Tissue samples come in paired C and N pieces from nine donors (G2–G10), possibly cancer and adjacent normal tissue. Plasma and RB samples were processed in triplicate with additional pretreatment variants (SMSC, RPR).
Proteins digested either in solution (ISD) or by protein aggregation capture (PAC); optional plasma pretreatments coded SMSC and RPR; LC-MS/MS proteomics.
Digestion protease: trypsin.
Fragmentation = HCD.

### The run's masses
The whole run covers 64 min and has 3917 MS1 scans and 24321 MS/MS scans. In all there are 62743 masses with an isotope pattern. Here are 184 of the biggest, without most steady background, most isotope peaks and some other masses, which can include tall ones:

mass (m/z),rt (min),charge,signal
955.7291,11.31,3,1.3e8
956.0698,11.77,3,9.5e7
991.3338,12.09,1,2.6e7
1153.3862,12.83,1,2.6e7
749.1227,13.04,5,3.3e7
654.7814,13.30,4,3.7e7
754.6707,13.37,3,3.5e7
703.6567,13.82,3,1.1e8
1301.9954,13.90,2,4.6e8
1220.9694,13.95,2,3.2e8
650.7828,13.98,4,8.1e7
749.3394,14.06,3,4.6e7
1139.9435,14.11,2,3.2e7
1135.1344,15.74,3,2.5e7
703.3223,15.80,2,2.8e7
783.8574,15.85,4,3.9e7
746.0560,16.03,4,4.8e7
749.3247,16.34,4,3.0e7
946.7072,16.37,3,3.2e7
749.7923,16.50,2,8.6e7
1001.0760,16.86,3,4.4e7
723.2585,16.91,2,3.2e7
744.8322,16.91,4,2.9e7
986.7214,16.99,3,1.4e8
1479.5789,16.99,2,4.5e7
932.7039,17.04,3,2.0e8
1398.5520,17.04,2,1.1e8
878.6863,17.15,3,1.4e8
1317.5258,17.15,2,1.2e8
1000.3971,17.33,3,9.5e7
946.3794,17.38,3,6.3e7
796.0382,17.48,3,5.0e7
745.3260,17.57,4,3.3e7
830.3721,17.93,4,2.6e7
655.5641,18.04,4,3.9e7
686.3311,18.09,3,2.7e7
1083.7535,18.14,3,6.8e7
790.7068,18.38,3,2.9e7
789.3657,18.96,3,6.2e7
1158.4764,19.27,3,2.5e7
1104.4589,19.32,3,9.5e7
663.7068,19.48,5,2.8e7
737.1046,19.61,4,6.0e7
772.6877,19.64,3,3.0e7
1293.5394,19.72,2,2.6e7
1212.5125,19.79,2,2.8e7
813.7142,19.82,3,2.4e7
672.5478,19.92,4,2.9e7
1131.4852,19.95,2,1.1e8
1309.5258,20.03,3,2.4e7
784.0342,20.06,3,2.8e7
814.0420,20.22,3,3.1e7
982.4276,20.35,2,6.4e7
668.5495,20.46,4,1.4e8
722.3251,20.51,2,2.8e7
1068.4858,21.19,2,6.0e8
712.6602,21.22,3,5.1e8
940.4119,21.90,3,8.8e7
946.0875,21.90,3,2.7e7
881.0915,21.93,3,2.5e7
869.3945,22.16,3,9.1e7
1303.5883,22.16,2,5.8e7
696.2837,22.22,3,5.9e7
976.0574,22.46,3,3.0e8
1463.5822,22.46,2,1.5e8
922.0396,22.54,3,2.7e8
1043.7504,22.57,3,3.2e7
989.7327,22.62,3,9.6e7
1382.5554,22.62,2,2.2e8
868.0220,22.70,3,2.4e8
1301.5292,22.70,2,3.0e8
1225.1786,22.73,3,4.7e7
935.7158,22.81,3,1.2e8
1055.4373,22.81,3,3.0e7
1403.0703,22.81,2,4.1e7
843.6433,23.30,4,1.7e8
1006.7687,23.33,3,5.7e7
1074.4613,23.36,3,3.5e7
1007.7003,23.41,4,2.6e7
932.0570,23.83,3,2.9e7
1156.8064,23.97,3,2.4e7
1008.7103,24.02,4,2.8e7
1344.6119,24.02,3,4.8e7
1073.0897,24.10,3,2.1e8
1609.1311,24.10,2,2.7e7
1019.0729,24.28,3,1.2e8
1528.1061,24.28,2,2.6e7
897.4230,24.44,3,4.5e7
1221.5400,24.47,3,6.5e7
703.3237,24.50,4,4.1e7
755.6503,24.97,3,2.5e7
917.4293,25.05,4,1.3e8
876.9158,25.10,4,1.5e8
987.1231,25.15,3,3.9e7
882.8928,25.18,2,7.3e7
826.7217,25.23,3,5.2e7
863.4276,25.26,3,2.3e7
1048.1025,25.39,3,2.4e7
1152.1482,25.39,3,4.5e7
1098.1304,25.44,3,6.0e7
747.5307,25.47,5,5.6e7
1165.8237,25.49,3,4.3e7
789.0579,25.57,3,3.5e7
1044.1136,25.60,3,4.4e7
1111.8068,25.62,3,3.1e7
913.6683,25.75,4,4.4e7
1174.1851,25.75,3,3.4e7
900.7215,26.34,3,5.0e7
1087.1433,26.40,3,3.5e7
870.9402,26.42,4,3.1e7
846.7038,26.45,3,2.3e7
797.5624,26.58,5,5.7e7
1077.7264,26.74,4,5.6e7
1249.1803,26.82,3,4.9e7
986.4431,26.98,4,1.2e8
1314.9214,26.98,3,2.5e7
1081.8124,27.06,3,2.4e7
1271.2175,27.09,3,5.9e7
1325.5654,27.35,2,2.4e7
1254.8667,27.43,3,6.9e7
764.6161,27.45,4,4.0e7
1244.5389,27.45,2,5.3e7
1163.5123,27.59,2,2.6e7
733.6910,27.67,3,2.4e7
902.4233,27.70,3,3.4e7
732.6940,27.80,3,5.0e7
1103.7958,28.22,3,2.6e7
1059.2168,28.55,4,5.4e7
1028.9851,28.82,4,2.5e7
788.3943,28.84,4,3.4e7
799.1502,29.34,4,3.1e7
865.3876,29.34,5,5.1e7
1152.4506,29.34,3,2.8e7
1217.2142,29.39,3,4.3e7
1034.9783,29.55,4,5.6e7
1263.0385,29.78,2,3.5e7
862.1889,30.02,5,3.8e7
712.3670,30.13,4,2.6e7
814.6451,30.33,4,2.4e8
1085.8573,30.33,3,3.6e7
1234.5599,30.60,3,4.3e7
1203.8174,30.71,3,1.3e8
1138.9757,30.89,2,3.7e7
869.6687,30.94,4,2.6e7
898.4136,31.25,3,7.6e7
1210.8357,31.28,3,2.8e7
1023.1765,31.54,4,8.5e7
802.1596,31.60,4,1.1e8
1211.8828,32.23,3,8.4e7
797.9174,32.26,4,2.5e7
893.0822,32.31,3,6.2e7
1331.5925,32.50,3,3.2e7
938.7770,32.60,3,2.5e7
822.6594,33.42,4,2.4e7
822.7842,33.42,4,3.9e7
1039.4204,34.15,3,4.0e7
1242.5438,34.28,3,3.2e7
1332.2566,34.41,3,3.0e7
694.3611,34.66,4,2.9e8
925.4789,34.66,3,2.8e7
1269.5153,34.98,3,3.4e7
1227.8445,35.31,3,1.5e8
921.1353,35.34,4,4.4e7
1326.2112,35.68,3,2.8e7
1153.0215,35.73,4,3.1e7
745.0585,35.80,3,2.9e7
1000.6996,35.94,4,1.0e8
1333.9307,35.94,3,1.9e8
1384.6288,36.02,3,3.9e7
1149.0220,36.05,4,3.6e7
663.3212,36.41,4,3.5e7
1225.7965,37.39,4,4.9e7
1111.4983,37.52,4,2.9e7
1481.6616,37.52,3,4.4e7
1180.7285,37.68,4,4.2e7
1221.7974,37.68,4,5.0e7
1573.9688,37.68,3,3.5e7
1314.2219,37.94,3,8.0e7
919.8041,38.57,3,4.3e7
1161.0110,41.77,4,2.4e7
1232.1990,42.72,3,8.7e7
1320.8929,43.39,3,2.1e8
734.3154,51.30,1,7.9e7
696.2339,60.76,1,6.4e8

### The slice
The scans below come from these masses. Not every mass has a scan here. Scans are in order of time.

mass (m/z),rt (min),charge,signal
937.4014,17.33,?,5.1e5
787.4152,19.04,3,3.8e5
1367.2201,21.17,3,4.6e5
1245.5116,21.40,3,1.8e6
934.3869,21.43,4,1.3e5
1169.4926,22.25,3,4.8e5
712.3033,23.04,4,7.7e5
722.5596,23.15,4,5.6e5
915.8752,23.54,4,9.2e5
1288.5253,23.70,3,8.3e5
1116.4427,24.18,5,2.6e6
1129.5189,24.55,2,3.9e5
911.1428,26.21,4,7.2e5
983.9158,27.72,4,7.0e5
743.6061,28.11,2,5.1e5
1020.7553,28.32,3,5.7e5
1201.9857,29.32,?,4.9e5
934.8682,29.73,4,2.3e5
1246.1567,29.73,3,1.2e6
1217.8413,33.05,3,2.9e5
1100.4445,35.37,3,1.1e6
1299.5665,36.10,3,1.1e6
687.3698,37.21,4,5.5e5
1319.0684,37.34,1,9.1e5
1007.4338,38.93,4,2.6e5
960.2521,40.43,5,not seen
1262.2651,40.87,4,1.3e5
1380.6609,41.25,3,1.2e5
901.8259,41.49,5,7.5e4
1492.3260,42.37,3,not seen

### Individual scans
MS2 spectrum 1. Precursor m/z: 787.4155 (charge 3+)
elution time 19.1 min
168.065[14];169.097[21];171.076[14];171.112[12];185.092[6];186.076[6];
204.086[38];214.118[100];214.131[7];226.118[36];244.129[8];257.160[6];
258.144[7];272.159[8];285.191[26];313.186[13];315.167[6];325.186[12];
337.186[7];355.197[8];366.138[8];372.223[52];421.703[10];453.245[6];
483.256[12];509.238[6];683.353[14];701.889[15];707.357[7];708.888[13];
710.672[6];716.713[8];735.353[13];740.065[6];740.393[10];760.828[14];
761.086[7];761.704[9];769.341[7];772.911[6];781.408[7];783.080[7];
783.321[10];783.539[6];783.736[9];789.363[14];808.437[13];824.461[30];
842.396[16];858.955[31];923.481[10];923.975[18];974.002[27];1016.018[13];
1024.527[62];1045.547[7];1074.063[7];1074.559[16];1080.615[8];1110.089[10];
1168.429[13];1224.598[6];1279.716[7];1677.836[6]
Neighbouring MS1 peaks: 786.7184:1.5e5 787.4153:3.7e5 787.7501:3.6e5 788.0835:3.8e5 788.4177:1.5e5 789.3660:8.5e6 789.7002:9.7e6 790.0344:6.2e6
Peak labels:
y3 +PQK	372.223
y7	824.461
y10 +GAK	1080.615
y12 +AQ	1279.716
y13^2 +H	708.888
y14^2 +Q	772.911
y15^2 +A	808.437
y16^2 +T	858.955
y17^2 +E	923.481
y18^2 +T	974.002
y19^2 +T	1024.527
y20^2 +V	1074.063
b3 +AAA	214.118
b4 +V	313.186
y2-H2O	257.160
y2-NH3	258.144
y3-NH3	355.197
y4-NH3	483.256
y19-NH3^2	1016.018
a4	285.191
precursor-H2O^3	781.408
AV internal	171.112
PQ internal	226.118
AVT internal	272.159
PQV internal	325.186
PQVQ internal	453.245
y17^2 isotope	923.975
y20^2 isotope	1074.559
Peptide call: AAAVTTETAQHAQGAKPQVQPQK (0.99)

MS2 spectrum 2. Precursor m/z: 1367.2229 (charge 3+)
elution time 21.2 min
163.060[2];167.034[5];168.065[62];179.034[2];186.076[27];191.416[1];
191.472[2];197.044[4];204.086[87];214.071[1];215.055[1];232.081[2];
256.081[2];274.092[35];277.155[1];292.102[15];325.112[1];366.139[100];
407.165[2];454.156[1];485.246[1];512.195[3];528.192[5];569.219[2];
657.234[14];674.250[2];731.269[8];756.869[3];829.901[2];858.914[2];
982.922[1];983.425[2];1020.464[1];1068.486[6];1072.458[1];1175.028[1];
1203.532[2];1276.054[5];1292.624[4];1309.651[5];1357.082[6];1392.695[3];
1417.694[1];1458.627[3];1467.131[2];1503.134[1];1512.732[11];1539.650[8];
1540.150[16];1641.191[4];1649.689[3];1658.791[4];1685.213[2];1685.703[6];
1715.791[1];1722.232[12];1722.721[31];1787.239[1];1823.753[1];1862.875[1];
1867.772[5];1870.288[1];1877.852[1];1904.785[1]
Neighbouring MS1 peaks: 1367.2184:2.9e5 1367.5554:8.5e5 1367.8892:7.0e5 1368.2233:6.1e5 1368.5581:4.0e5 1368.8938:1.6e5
Peak labels:
y4	485.246
b2 +YL	277.155
ox HexNAc-2H2O	168.065
ox HexNAc-H2O	186.076
ox HexNAc	204.086
ox NeuAc-H2O	274.092
ox NeuAc	292.102
ox HexHexNAc	366.139
ox HexHexNAcFuc	512.195
ox Hex2HexNAc	528.192
ox HexHexNAcNeuAc	657.234
Y1^2	756.869
Y1+Fuc^2	829.901
Y4^2	1020.464
Y0	1309.651
Y1	1512.732
Y1+Fuc	1658.791
Y2	1715.791
Y3	1877.852
Peptide call: YLYLASN[Glycan:HexNAc6Hex7Fuc1NeuAc1]HSNK (0.90)

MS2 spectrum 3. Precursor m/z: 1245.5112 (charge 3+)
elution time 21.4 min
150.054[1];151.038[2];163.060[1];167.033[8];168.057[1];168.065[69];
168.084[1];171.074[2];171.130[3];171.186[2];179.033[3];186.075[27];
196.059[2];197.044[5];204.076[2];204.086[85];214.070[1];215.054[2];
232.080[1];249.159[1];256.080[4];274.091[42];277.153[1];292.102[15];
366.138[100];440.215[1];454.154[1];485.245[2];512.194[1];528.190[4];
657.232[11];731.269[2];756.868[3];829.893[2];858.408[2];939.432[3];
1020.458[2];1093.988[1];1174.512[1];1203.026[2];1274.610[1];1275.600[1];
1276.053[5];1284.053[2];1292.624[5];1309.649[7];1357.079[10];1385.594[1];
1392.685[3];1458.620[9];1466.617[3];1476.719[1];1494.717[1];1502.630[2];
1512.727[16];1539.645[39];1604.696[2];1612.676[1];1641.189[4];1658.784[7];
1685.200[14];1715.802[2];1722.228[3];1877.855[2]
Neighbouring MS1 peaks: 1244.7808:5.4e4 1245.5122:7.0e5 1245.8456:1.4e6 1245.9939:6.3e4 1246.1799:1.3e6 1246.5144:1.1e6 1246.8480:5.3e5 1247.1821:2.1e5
Peak labels:
y4	485.245
b2 +YL	277.153
b3 +Y	440.215
a2	249.159
ox HexNAc-2H2O	168.065
ox HexNAc-H2O	186.075
ox HexNAc	204.086
ox NeuAc-H2O	274.091
ox NeuAc	292.102
ox HexHexNAc	366.138
ox HexHexNAcFuc	512.194
ox Hex2HexNAc	528.190
ox HexHexNAcNeuAc	657.232
Y1^2	756.868
Y1+Fuc^2	829.893
Y2^2	858.408
Y3^2	939.432
Y4^2	1020.458
Y0	1309.649
Y1	1512.727
Y1+Fuc	1658.784
Y2	1715.802
Y3	1877.855
Peptide call: YLYLASN[Glycan:HexNAc5Hex6Fuc1NeuAc1]HSNK (0.90)

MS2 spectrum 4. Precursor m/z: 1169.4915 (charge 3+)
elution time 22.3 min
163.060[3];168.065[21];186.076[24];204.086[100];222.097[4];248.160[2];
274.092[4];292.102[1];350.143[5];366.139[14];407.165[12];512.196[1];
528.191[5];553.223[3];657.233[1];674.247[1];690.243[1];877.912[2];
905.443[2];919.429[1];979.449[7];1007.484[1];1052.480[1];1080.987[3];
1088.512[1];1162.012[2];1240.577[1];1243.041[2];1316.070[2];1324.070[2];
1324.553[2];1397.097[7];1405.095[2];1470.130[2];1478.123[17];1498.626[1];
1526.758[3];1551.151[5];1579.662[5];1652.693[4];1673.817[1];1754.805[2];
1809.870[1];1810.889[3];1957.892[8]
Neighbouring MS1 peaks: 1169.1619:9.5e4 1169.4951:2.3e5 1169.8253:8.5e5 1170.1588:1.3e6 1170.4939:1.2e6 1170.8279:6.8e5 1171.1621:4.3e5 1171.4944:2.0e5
Peak labels: none
Peptide call: none found

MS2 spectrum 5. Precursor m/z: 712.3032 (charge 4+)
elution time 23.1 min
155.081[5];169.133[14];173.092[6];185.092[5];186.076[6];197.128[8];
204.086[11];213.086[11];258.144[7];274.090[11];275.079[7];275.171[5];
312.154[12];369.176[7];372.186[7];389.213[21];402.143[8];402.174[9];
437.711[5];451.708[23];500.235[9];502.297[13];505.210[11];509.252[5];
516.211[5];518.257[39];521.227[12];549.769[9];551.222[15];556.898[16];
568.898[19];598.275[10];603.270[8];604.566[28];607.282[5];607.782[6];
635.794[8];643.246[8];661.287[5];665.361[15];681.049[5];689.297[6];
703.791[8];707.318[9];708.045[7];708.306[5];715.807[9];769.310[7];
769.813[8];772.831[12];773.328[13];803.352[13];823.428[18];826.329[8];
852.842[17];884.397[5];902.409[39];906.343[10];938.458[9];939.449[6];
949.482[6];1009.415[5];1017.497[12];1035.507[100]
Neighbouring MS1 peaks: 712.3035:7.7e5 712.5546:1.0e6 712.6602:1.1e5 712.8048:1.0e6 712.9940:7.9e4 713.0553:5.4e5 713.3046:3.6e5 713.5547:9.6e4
Peak labels:
y2 +QK	275.171
y3 +N	389.213
y4 +L	502.297
y5 +Y	665.361
y7 +GT	823.428
y8 +D	938.458
y9 +P	1035.507
y9^2	518.257
y10^2 +C[Carbamidomethyl]	598.275
b2 +AT	173.092
b9	1009.415
b9^2	505.210
b11^2 +PV	603.270
b13^2 +DG	689.297
b14^2 +C[Carbamidomethyl]	769.310
b15^2 +N	826.329
b15^3	551.222
b16^2 +C[Carbamidomethyl]	906.343
b16^3	604.566
y2-NH3	258.144
y3-NH3	372.186
y9-H2O	1017.497
y9-H2O^2	509.252
b2-H2O	155.081
precursor-NH3^4	708.045
VP-CO internal	169.133
PD-CO internal	185.092
VP internal	197.128
PD internal	213.086
C[Carbamidomethyl]N internal	275.079
PVD internal	312.154
PVDG internal	369.176
PVDGC[Carbamidomethyl]N internal	643.246
b14^2 isotope	769.813
Peptide call: ATEC[Carbamidomethyl]H[Oxidation]HSAVPVDGC[Carbamidomethyl]NC[Carbamidomethyl]PDGTYLNQK (0.35); else ATEC[Carbamidomethyl]HH[Oxidation]SAVPVDGC[Carbamidomethyl]NC[Carbamidomethyl]PDGTYLNQK (0.35); else anything else (0.30)

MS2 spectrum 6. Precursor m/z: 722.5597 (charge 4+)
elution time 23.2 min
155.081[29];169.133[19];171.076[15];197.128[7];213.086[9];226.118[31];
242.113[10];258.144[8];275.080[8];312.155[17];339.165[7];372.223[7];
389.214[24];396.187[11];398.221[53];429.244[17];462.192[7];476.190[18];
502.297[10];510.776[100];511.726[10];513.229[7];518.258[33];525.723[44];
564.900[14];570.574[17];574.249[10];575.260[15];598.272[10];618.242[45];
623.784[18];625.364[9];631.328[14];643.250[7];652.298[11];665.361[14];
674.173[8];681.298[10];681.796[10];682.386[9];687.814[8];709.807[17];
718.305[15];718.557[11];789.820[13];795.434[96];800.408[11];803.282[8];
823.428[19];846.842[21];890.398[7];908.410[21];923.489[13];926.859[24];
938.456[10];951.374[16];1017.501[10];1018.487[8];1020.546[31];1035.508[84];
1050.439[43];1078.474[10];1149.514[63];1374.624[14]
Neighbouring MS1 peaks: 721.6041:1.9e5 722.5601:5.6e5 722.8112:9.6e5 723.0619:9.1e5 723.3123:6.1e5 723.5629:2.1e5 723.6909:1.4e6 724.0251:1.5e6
Peak labels:
y3 +NQK	389.214
y4 +L	502.297
y5 +Y	665.361
y7 +GT	823.428
y8 +D	938.456
y9 +P	1035.508
y9^2	518.258
y10^2 +C[Carbamidomethyl]	598.272
b8	951.374
b8^2	476.190
b9 +V	1050.439
b9^2	525.723
b10^2 +P	574.249
b11^2 +V	623.784
b12^2 +D	681.298
b13^2 +G	709.807
b14^2 +C[Carbamidomethyl]	789.820
b15^2 +N	846.842
b15^3	564.900
b16^2 +C[Carbamidomethyl]	926.859
b16^3	618.242
y2-NH3	258.144
y9-H2O	1017.501
y9-NH3	1018.487
b2-H2O	155.081
precursor-NH3^4	718.305
VP-CO internal	169.133
VP internal	197.128
PD internal	213.086
C[Carbamidomethyl]N internal	275.080
PVD internal	312.155
PVDGC[Carbamidomethyl]N internal	643.250
b12^2 isotope	681.796
precursor-NH3^4 isotope	718.557
Peptide call: ATEC[Carbamidomethyl]HH[Carbamidomethyl]SAVPVDGC[Carbamidomethyl]NC[Carbamidomethyl]PDGTYLNQK (0.30); else ATEC[Carbamidomethyl]H[Carbamidomethyl]HSAVPVDGC[Carbamidomethyl]NC[Carbamidomethyl]PDGTYLNQK (0.30); else ATE[Carbamidomethyl]C[Carbamidomethyl]HHSAVPVDGC[Carbamidomethyl]NC[Carbamidomethyl]PDGTYLNQK (0.10); else anything else (0.30)

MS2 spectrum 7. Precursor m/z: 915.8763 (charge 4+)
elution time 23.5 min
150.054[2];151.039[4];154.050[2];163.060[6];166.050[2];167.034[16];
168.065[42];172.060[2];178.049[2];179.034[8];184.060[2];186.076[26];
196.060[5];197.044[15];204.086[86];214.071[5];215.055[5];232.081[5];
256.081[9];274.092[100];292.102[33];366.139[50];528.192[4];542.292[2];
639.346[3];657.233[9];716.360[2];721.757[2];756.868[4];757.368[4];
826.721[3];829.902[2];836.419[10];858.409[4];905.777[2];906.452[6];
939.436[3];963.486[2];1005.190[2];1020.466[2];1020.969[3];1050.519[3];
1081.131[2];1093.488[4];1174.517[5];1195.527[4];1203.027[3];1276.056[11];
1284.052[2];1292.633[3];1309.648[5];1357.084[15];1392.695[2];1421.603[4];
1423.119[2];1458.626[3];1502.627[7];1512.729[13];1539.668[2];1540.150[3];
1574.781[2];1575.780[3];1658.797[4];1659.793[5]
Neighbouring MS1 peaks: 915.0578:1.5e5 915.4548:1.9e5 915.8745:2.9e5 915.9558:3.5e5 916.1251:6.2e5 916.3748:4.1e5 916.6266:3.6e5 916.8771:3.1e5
Peak labels: none
Peptide call: unknown

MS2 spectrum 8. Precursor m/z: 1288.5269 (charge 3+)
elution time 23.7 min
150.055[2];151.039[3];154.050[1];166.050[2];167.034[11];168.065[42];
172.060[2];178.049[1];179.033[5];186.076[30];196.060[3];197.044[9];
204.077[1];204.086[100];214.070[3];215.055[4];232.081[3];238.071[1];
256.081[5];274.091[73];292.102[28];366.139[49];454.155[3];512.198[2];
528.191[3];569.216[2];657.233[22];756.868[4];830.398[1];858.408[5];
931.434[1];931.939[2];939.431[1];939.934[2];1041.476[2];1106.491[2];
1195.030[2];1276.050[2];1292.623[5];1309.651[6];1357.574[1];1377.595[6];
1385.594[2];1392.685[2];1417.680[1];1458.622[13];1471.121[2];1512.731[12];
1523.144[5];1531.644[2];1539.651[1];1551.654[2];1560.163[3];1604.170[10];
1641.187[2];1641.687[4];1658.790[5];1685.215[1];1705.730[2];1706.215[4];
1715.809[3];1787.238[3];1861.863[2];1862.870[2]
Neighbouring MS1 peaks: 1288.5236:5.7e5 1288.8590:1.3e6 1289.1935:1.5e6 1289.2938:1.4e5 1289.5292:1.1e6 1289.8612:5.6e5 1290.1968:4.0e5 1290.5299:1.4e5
Peak labels: none
Peptide call: unknown

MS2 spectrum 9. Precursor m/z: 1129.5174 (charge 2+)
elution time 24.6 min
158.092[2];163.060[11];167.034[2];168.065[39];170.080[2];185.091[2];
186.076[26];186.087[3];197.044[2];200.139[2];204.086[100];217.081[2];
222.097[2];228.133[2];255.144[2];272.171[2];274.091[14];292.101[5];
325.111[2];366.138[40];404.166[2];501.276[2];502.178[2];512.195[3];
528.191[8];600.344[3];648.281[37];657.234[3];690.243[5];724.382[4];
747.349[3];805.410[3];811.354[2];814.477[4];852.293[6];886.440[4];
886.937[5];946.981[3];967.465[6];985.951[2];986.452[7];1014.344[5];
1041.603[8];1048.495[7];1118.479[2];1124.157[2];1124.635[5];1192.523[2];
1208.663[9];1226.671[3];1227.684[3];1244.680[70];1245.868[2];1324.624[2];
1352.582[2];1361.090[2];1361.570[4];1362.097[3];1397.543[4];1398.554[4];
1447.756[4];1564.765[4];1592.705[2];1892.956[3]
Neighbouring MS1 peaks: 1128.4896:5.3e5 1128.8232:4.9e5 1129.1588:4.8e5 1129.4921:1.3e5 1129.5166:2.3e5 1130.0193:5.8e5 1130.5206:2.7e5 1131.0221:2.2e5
Peak labels:
y2 +PR	272.171
y5 +TGA	501.276
y6 +V	600.344
y8 +TI	814.477
b2 +NI	228.133
y1-NH3	158.092
y2-NH3	255.144
a2	200.139
ox HexNAc-2H2O	168.065
ox HexNAc-H2O	186.076
ox HexNAc	204.086
ox HexHexNAc	366.138
ox Hex2HexNAc	528.191
Y2^2	724.382
Y3^2	805.410
Y4^2	886.440
Y5^2	967.465
Y0	1041.603
Y1	1244.680
Y2	1447.756
Y4^2 isotope	886.937
Peptide call: NITIVTGAPR plus an N-glycan near 1216 Da; its composition is open (0.90)

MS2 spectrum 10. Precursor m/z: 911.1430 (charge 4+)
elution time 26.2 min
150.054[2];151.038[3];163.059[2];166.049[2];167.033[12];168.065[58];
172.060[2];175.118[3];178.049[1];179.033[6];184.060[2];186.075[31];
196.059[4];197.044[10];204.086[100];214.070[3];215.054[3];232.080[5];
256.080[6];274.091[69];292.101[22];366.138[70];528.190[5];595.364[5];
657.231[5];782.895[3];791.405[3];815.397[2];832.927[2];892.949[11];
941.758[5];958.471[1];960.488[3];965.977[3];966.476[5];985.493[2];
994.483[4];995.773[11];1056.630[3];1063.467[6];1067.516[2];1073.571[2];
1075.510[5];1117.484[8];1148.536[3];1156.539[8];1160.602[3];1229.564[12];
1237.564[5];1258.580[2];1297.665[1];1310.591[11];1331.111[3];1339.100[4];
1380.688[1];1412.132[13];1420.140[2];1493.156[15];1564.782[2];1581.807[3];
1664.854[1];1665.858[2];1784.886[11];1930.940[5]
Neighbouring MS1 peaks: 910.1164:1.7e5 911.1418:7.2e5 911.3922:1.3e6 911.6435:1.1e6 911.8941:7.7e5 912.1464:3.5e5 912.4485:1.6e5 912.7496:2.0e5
Peak labels:
y1 +R	175.118
y5	595.364
y8 +SYD	960.488
y9 +L	1073.571
y10 +S	1160.602
y11 +H	1297.665
ox HexNAc-2H2O	168.065
ox HexNAc-H2O	186.075
ox HexNAc	204.086
ox NeuAc-H2O	274.091
ox NeuAc	292.101
ox HexHexNAc	366.138
ox Hex2HexNAc	528.190
ox HexHexNAcNeuAc	657.231
Y0^2	791.405
Y1^2	892.949
Y1+Fuc^2	965.977
Y2^2	994.483
Y2+Fuc^2	1067.516
Y3^2	1075.510
Y4^2	1156.539
Y5^2	1237.564
Y0	1581.807
Y1	1784.886
Y1+Fuc	1930.940
Y1+Fuc^2 isotope	966.476
Peptide call: GLN[Glycan:HexNAc4Hex5Fuc1NeuAc1]HSLSYDVALHR (0.90)

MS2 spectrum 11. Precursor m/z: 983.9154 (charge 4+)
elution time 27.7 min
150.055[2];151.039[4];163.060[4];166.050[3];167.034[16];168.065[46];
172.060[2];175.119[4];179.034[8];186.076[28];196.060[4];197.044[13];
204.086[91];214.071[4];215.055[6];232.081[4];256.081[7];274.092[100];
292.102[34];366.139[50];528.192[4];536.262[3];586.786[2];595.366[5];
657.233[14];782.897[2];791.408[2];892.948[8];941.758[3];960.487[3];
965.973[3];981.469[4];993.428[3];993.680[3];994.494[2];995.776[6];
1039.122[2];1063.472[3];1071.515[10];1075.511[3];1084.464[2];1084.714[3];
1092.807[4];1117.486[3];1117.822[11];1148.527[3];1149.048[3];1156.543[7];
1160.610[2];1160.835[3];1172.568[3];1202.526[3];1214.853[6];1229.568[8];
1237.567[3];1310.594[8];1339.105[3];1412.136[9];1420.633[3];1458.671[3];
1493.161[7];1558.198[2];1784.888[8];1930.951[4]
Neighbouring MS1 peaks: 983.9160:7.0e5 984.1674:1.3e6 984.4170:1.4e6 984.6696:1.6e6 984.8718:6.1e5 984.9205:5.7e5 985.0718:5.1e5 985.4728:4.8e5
Peak labels:
y1 +R	175.119
y5	595.366
y8 +SYD	960.487
y10 +SL	1160.610
ox HexNAc-2H2O	168.065
ox HexNAc-H2O	186.076
ox HexNAc	204.086
ox NeuAc-H2O	274.092
ox NeuAc	292.102
ox HexHexNAc	366.139
ox Hex2HexNAc	528.192
ox HexHexNAcNeuAc	657.233
Y0^2	791.408
Y1^2	892.948
Y1+Fuc^2	965.973
Y2^2	994.494
Y3^2	1075.511
Y4^2	1156.543
Y5^2	1237.567
Y1	1784.888
Y1+Fuc	1930.951
Peptide call: GLN[Glycan:HexNAc4Hex5Fuc1NeuAc2]HSLSYDVALHR (0.90)

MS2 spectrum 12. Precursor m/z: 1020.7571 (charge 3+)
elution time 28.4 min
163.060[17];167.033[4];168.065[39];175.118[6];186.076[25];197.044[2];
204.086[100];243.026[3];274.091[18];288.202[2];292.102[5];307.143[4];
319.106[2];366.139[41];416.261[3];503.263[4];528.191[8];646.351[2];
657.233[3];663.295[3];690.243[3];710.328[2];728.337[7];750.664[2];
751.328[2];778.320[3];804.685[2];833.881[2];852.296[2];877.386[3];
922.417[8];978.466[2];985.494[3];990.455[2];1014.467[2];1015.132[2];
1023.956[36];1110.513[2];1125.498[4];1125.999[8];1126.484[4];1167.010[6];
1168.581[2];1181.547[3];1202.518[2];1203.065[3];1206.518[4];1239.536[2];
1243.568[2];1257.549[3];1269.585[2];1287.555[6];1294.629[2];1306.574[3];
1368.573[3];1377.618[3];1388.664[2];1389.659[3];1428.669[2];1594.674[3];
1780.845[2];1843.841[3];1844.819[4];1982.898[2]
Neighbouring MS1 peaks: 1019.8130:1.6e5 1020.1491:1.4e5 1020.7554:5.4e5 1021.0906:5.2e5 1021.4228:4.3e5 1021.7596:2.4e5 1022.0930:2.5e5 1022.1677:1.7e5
Peak labels:
y1 +R	175.118
y2 +I	288.202
y3 +Q	416.261
y5 +TE	646.351
y8 +ANM[Oxidation]	978.466
ox HexNAc-2H2O	168.065
ox HexNAc-H2O	186.076
ox HexNAc	204.086
ox HexHexNAc	366.139
ox Hex2HexNAc	528.191
Y2^3	750.664
Y3^3	804.685
Y0^2	922.417
Y1^2	1023.956
Y2^2	1125.498
Y3^2	1206.518
Y4^2	1287.555
Y5^2	1368.573
Y0	1843.841
Y2^2 isotope	1125.999
Peptide call: GTFTDC[Carbamidomethyl]ALANM[Oxidation]TEQIR carrying about 1216 Da of N-glycan of unsettled composition (0.90)

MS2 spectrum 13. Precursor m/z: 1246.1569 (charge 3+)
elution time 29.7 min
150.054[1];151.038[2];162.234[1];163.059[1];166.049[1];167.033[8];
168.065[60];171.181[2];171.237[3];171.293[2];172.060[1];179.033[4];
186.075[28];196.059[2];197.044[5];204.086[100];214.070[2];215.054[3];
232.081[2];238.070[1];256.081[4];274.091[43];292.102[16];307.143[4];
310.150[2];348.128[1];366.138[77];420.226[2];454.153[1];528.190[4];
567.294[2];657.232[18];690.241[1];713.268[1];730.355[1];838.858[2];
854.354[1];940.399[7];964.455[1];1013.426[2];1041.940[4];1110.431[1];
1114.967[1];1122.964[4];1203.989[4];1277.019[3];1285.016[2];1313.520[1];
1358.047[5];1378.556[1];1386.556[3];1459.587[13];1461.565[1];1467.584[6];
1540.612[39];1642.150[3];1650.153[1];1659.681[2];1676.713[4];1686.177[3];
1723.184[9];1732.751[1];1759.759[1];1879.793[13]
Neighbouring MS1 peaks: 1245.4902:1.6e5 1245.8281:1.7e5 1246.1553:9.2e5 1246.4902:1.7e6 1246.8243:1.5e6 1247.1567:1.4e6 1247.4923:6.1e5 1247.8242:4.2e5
Peak labels:
y2 +C[Carbamidomethyl]K	307.143
y3 +L	420.226
y4 +F	567.294
y5 +Y	730.355
y7 +SF	964.455
b3 +TAH	310.150
b6 +C[Carbamidomethyl]NE	713.268
b9 +SFY	1110.431
b6-H2O^2	348.128
ox HexNAc-2H2O	168.065
ox HexNAc-H2O	186.075
ox HexNAc	204.086
ox NeuAc-H2O	274.091
ox NeuAc	292.102
ox HexHexNAc	366.138
ox Hex2HexNAc	528.190
ox HexHexNAcNeuAc	657.232
Y0^2	838.858
Y1^2	940.399
Y1+Fuc^2	1013.426
Y2^2	1041.940
Y2+Fuc^2	1114.967
Y3^2	1122.964
Y4^2	1203.989
Y5^2	1285.016
Y0	1676.713
Y1	1879.793
Peptide call: TAHC[Carbamidomethyl]N[Glycan:HexNAc4Hex5Fuc1NeuAc1]ESFYFLC[Carbamidomethyl]K (0.90)

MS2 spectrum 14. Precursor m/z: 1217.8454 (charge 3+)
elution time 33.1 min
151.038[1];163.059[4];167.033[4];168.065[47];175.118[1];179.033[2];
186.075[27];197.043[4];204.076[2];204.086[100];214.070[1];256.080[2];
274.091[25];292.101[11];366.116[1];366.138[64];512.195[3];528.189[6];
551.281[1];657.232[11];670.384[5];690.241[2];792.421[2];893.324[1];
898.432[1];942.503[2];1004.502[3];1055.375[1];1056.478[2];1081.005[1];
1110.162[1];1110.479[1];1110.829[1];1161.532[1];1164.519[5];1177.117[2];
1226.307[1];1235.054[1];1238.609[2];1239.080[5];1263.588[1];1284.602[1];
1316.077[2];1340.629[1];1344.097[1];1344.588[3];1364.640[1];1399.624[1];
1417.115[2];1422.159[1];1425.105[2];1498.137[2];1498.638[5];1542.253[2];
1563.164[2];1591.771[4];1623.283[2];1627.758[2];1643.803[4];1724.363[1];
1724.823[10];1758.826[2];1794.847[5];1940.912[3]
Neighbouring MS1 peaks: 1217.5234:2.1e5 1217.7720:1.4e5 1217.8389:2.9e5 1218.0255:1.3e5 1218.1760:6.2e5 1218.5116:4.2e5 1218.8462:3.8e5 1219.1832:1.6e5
Peak labels:
y4	551.281
y7 +GAL	792.421
y9 +PD	1004.502
y10 +C[Carbamidomethyl]	1164.519
y11 +V	1263.588
y12 +T	1364.640
ox HexNAc-2H2O	168.065
ox HexNAc-H2O	186.075
ox HexNAc	204.086
ox NeuAc-H2O	274.091
ox NeuAc	292.101
ox HexHexNAc	366.138
ox HexHexNAcFuc	512.195
ox Hex2HexNAc	528.189
ox HexHexNAcNeuAc	657.232
Y4^2	1161.532
Y0	1591.771
Y1	1794.847
Y1+Fuc	1940.912
Peptide call: N[Glycan:HexNAc4Hex5Fuc1NeuAc1]LTVC[Carbamidomethyl]PDGALFEQK (0.90)

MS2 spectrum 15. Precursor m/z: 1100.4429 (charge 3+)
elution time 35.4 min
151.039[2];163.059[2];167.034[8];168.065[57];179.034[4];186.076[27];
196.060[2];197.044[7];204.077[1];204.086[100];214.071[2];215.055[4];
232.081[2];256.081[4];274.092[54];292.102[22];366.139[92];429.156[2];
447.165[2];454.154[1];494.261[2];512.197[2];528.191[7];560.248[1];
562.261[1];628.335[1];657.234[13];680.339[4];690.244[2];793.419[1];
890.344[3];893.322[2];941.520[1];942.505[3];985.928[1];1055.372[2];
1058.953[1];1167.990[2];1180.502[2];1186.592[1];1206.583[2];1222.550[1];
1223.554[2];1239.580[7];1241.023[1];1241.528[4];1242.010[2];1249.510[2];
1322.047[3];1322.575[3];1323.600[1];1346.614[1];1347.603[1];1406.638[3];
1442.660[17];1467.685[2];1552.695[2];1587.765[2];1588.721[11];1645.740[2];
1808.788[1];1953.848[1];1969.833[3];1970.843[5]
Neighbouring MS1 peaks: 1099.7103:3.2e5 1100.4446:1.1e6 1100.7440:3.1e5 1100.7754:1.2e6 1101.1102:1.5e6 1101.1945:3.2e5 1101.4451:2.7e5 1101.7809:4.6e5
Peak labels:
y4	494.261
y5 +W	680.339
y6 +I	793.419
b4	447.165
b5 +I	560.248
b4-H2O	429.156
ox HexNAc-2H2O	168.065
ox HexNAc-H2O	186.076
ox HexNAc	204.086
ox NeuAc-H2O	274.092
ox NeuAc	292.102
ox HexHexNAc	366.139
ox HexHexNAcFuc	512.197
ox Hex2HexNAc	528.191
ox HexHexNAcNeuAc	657.234
Y0	1239.580
Y1	1442.660
Y1+Fuc	1588.721
Y2	1645.740
Y4	1969.833
Y4 isotope	1970.843
Peptide call: N[Glycan:HexNAc4Hex5Fuc1NeuAc1]C[Carbamidomethyl]TAIWEAFK (0.90)

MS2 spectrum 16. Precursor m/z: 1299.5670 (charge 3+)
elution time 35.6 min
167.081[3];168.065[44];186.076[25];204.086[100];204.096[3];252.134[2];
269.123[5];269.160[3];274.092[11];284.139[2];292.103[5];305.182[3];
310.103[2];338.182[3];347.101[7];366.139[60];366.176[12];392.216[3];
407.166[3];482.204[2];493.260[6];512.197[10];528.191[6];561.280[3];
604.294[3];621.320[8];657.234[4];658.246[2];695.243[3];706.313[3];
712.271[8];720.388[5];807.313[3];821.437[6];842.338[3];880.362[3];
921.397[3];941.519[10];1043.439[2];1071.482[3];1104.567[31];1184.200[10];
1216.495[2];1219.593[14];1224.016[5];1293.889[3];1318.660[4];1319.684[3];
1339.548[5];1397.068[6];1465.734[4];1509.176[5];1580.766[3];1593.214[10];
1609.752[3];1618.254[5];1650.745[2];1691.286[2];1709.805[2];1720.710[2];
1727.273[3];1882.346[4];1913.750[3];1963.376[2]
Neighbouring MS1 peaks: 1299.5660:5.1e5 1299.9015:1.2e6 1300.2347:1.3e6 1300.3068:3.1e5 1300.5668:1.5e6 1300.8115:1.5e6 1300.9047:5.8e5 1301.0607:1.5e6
Peak labels:
y3 +SAK	305.182
y4 +S	392.216
y5 +T	493.260
y6 +Q	621.320
y7 +V	720.388
y8 +T	821.437
y10 +PW	1104.567
y11 +D	1219.593
y12 +V	1318.660
y13 +F	1465.734
y14 +D	1580.766
y15 +E	1709.805
y28^2	1509.176
y30^2 +PA	1593.214
y33^2 +PGN	1727.273
y34^3 +P	1184.200
b3 +ADC[Carbamidomethyl]	347.101
b7	712.271
b9 +PA	880.362
b24^2	1216.495
b26^2 +FV	1339.548
b27^2 +D	1397.068
y6-NH3	604.294
b7-NH3	695.243
precursor-NH3^3	1293.889
PPG internal	252.134
PGN internal	269.123
PPGN internal	366.176
N[Deamidated]HGP internal	407.166
Peptide call: ADC[Carbamidomethyl]PPGNPAPTSN[Deamidated]HGPDATEAEEDFVDPWTVQTSSAK (0.70); else anything else (0.30)

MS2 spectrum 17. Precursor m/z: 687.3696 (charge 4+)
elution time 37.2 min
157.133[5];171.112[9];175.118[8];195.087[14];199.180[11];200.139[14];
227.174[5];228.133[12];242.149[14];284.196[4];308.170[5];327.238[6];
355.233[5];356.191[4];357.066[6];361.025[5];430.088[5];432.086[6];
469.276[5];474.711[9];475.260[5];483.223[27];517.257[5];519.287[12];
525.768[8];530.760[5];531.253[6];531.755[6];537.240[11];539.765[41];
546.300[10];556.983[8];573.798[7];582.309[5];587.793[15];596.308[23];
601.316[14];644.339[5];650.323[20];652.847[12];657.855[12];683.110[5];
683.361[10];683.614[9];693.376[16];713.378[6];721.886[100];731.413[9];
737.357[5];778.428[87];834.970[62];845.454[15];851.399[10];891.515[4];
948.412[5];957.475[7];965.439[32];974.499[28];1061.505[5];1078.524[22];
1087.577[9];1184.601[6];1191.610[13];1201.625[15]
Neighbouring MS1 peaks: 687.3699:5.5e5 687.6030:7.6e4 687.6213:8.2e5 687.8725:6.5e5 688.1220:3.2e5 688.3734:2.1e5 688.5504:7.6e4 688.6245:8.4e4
Peak labels:
y1 +R	175.118
y4 +NSV	475.260
y5 +A	546.300
y7 +GK	731.413
y8 +N	845.454
y9 +E	974.499
y10 +I	1087.577
y11 +N	1201.625
y11^2	601.316
y12^2 +I	657.855
y13^2 +A	693.376
y14^2 +G	721.886
y15^2 +I	778.428
y15^3	519.287
y16^2 +L	834.970
y16^3	556.983
y17^2 +L	891.515
b2 +GH	195.087
b3 +L	308.170
b5 +DN	537.240
b6 +I	650.323
b7 +S	737.357
b8 +N	851.399
b9 +N	965.439
b9^2	483.223
b10 +L	1078.524
b10^2	539.765
b11 +L	1191.610
b11^2	596.308
b12^2 +I	652.847
y9-NH3	957.475
y11-NH3	1184.601
y14-NH3^2	713.378
b9-NH3	948.412
b9-NH3^2	474.711
b10-NH3	1061.505
b10-H2O^2	530.760
b10-NH3^2	531.253
b11-NH3^2	587.793
b12-NH3^2	644.339
precursor-NH3^4	683.110
IG internal	171.112
LL-CO internal	199.180
KA internal	200.139
LL internal	227.174
NI internal	228.133
IGA internal	242.149
LIG internal	284.196
LIGA internal	355.233
GAIN internal	356.191
b10-NH3^2 isotope	531.755
precursor-NH3^4 isotope	683.361
precursor-NH3^4 2nd isotope	683.614
Peptide call: GHLDNISNNLLIGAINIENGKANSVR (0.99)

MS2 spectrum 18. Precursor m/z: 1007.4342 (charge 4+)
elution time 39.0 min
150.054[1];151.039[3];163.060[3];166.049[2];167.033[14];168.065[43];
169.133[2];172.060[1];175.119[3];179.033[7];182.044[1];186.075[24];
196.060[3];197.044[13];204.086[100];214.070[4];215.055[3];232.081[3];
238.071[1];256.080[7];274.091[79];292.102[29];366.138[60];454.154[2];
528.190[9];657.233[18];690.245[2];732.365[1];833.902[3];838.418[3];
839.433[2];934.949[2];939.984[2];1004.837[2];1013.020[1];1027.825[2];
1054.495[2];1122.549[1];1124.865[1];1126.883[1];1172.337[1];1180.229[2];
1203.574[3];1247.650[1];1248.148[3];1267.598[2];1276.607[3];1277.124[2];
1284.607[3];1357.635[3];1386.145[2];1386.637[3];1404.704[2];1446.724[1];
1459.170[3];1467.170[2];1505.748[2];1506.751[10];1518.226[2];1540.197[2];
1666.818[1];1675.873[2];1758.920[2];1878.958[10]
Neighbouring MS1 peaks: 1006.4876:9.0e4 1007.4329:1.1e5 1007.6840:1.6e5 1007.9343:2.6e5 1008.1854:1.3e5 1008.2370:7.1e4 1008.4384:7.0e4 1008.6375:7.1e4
Peak labels:
y1 +R	175.119
y6	838.418
y8 +TD	1054.495
y10 +NV	1267.598
y12^2 +PV	732.365
ox HexNAc-2H2O	168.065
ox HexNAc-H2O	186.075
ox HexNAc	204.086
ox NeuAc-H2O	274.091
ox NeuAc	292.102
ox HexHexNAc	366.138
ox Hex2HexNAc	528.190
ox HexHexNAcNeuAc	657.233
Y1^2	939.984
Y1+Fuc^2	1013.020
Y3^2	1122.549
Y4^2	1203.574
Y5^2	1284.607
Y0	1675.873
Y1	1878.958
Peptide call: VLPVN[Glycan:HexNAc4Hex5Fuc1NeuAc2]VTDYC[Carbamidomethyl]QLVR (0.90)

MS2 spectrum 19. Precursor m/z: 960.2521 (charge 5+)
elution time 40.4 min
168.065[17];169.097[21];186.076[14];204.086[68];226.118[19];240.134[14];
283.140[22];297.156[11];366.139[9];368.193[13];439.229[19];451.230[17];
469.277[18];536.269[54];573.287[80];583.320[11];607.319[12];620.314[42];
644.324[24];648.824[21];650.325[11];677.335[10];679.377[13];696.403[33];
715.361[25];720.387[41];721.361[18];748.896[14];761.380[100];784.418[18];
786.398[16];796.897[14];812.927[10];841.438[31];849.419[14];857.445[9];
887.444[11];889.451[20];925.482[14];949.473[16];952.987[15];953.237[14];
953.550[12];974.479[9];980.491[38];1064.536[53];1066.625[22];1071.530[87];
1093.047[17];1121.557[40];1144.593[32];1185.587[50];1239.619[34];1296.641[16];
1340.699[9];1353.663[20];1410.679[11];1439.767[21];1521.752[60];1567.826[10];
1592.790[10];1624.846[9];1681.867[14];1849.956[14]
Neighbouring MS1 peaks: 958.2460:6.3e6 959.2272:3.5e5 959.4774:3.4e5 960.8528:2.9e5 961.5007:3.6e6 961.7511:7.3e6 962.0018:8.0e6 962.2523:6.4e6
Peak labels: none
Peptide call: no peptide assigned

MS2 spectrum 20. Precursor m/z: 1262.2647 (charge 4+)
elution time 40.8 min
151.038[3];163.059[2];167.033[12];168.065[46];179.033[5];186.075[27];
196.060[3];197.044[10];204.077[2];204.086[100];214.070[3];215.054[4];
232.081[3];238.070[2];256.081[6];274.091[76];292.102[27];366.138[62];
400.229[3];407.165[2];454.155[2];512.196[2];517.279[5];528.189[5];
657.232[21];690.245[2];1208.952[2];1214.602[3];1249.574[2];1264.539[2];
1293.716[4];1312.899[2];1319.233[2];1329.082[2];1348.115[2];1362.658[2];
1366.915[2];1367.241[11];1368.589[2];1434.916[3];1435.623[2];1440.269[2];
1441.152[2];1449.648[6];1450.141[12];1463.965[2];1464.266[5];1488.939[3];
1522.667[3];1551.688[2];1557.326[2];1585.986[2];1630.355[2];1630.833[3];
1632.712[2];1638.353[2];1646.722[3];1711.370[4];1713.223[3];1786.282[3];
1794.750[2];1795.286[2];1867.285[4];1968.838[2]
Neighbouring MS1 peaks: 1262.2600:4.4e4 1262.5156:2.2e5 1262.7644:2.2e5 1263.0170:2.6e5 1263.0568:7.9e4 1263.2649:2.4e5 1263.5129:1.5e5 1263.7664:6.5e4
Peak labels: none
Peptide call: not identified

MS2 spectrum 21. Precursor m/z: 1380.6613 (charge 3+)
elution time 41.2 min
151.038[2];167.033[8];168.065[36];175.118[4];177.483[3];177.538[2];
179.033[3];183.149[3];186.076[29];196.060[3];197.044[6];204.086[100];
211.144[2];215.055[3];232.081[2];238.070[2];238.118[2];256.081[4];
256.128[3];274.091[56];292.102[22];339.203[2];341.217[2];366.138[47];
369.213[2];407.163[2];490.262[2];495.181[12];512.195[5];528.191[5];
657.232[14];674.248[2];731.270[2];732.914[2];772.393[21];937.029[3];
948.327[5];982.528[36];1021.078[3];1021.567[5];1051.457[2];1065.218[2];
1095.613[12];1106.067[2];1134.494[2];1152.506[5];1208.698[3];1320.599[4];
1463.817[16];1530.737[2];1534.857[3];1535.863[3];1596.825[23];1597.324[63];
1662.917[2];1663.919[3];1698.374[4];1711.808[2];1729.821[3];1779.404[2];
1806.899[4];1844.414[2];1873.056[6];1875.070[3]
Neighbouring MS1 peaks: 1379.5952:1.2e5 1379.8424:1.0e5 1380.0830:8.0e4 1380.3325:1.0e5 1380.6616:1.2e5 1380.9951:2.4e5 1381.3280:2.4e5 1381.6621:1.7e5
Peak labels:
y1 +R	175.118
y4 +SVE	490.262
y7 +PGQ	772.393
y9 +PL	982.528
y10 +L	1095.613
y11 +I	1208.698
y14 +PSA	1463.817
y15 +A	1534.857
y16 +Q	1662.917
y18 +PI	1873.056
y18^2	937.029
y20^2 +PA	1021.078
b9	1051.457
b10 +T	1152.506
b12 +PA	1320.599
b14 +PI	1530.737
b16 +QA	1729.821
b10-H2O	1134.494
b16-H2O	1711.808
ox HexNAc-2H2O	168.065
ox HexNAc-H2O	186.076
ox HexNAc	204.086
ox NeuAc-H2O	274.091
ox NeuAc	292.102
ox HexHexNAc	366.138
ox HexHexNAcNeuAc	657.232
Y0^2	1596.825
Y1^2	1698.374
PI-CO internal	183.149
PI internal	211.144
APS-H2O internal	238.118
APS internal	256.128
PIQ internal	339.203
PSAI internal	369.213
y15 isotope	1535.863
Y0^2 isotope	1597.324
y16 isotope	1663.919
Peptide call: IEETTM[Oxidation]TTQTPAPIQAPSAILPLPGQSVER plus O-linked sugar of composition HexNAc1Hex1NeuAc2 (+947.323 Da), site not determined (0.90)

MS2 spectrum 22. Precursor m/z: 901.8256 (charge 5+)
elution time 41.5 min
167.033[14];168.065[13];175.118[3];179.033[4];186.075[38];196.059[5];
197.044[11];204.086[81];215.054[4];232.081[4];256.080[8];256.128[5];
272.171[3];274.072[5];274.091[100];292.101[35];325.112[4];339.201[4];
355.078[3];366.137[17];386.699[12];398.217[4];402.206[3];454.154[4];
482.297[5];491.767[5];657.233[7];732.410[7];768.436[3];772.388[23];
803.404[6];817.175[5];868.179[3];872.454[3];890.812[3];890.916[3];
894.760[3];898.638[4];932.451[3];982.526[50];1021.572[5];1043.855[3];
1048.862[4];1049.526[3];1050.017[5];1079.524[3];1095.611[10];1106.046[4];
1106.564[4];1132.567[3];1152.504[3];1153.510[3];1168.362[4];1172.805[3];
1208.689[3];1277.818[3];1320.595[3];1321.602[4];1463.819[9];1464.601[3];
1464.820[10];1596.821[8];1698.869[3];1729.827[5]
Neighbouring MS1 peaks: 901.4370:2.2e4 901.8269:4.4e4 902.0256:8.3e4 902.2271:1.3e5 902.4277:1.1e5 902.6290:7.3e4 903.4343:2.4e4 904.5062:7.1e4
Peak labels: none
Peptide call: unknown

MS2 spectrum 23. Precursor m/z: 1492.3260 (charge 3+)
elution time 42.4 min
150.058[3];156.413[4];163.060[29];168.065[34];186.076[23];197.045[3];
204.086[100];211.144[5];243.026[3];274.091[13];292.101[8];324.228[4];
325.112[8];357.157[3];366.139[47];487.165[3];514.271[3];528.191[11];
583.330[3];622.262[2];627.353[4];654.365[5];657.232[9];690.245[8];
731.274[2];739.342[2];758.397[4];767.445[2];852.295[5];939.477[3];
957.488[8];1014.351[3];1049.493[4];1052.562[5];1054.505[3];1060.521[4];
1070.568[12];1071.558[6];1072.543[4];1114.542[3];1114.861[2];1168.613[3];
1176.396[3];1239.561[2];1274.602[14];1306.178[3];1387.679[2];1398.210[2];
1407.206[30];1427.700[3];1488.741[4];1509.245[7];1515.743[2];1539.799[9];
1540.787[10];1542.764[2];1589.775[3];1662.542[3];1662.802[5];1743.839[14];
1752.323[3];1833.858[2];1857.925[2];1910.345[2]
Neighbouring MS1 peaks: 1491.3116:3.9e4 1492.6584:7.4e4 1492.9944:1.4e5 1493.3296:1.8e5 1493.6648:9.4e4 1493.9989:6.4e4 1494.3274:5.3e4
Peak labels:
y15	1540.787
b5	514.271
b6 +L	627.353
b7 +M	758.397
b9 +QA	957.488
b10 +L	1070.568
b15	1539.799
y10-NH3	1054.505
b9-H2O	939.477
b10-H2O	1052.562
ox HexNAc-2H2O	168.065
ox HexNAc-H2O	186.076
ox HexNAc	204.086
ox HexHexNAc	366.139
ox Hex2HexNAc	528.191
Y1^2	1407.206
Y3^2	1589.775
PL internal	211.144
PLL internal	324.228
PMQ internal	357.157
PLLMQ internal	583.330
PLLMQA internal	654.365
Peptide call: MATPLLMQALPMGALPQGPMQNATK carrying about 1865 Da of N-glycan of unsettled composition (0.90)

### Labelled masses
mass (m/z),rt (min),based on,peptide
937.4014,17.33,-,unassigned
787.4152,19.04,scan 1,AAAVTTETAQHAQGAKPQVQPQK
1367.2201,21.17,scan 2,YLYLASN[Glycan:HexNAc6Hex7Fuc1NeuAc1]HSNK
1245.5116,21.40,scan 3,YLYLASN[Glycan:HexNAc5Hex6Fuc1NeuAc1]HSNK
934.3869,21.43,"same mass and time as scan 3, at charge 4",YLYLASN[Glycan:HexNAc5Hex6Fuc1NeuAc1]HSNK
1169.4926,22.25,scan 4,unassigned
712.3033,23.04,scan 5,ATEC[Carbamidomethyl]H[Oxidation]HSAVPVDGC[Carbamidomethyl]NC[Carbamidomethyl]PDGTYLNQK (only a guess)
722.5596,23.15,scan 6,ATEC[Carbamidomethyl]HH[Carbamidomethyl]SAVPVDGC[Carbamidomethyl]NC[Carbamidomethyl]PDGTYLNQK (only a guess)
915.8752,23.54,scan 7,unassigned
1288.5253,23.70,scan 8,unassigned
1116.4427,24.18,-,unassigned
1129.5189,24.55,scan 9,NITIVTGAPR plus an N-glycan near 1216 Da; its composition is open
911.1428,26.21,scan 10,GLN[Glycan:HexNAc4Hex5Fuc1NeuAc1]HSLSYDVALHR
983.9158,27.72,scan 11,GLN[Glycan:HexNAc4Hex5Fuc1NeuAc2]HSLSYDVALHR
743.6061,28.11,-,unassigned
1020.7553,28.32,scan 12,"GTFTDC[Carbamidomethyl]ALANM[Oxidation]TEQIR, glycosylated (about 1216 Da of glycan, composition uncertain)"
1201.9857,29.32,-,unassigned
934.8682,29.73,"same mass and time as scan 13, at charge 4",TAHC[Carbamidomethyl]N[Glycan:HexNAc4Hex5Fuc1NeuAc1]ESFYFLC[Carbamidomethyl]K
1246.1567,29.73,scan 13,TAHC[Carbamidomethyl]N[Glycan:HexNAc4Hex5Fuc1NeuAc1]ESFYFLC[Carbamidomethyl]K
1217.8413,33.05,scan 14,N[Glycan:HexNAc4Hex5Fuc1NeuAc1]LTVC[Carbamidomethyl]PDGALFEQK
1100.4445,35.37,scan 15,N[Glycan:HexNAc4Hex5Fuc1NeuAc1]C[Carbamidomethyl]TAIWEAFK
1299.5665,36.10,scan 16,ADC[Carbamidomethyl]PPGNPAPTSN[Deamidated]HGPDATEAEEDFVDPWTVQTSSAK (uncertain)
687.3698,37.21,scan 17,GHLDNISNNLLIGAINIENGKANSVR
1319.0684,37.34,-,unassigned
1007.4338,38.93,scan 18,VLPVN[Glycan:HexNAc4Hex5Fuc1NeuAc2]VTDYC[Carbamidomethyl]QLVR
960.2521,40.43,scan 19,unassigned
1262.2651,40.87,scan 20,unassigned
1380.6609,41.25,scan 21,IEETTM[Oxidation]TTQTPAPIQAPSAILPLPGQSVER with O-linked sugar of composition HexNAc1Hex1NeuAc2 (+947.323 Da); the site is not settled
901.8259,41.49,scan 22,unassigned
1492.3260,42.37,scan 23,"MATPLLMQALPMGALPQGPMQNATK, glycosylated (about 1865 Da of glycan, composition uncertain)"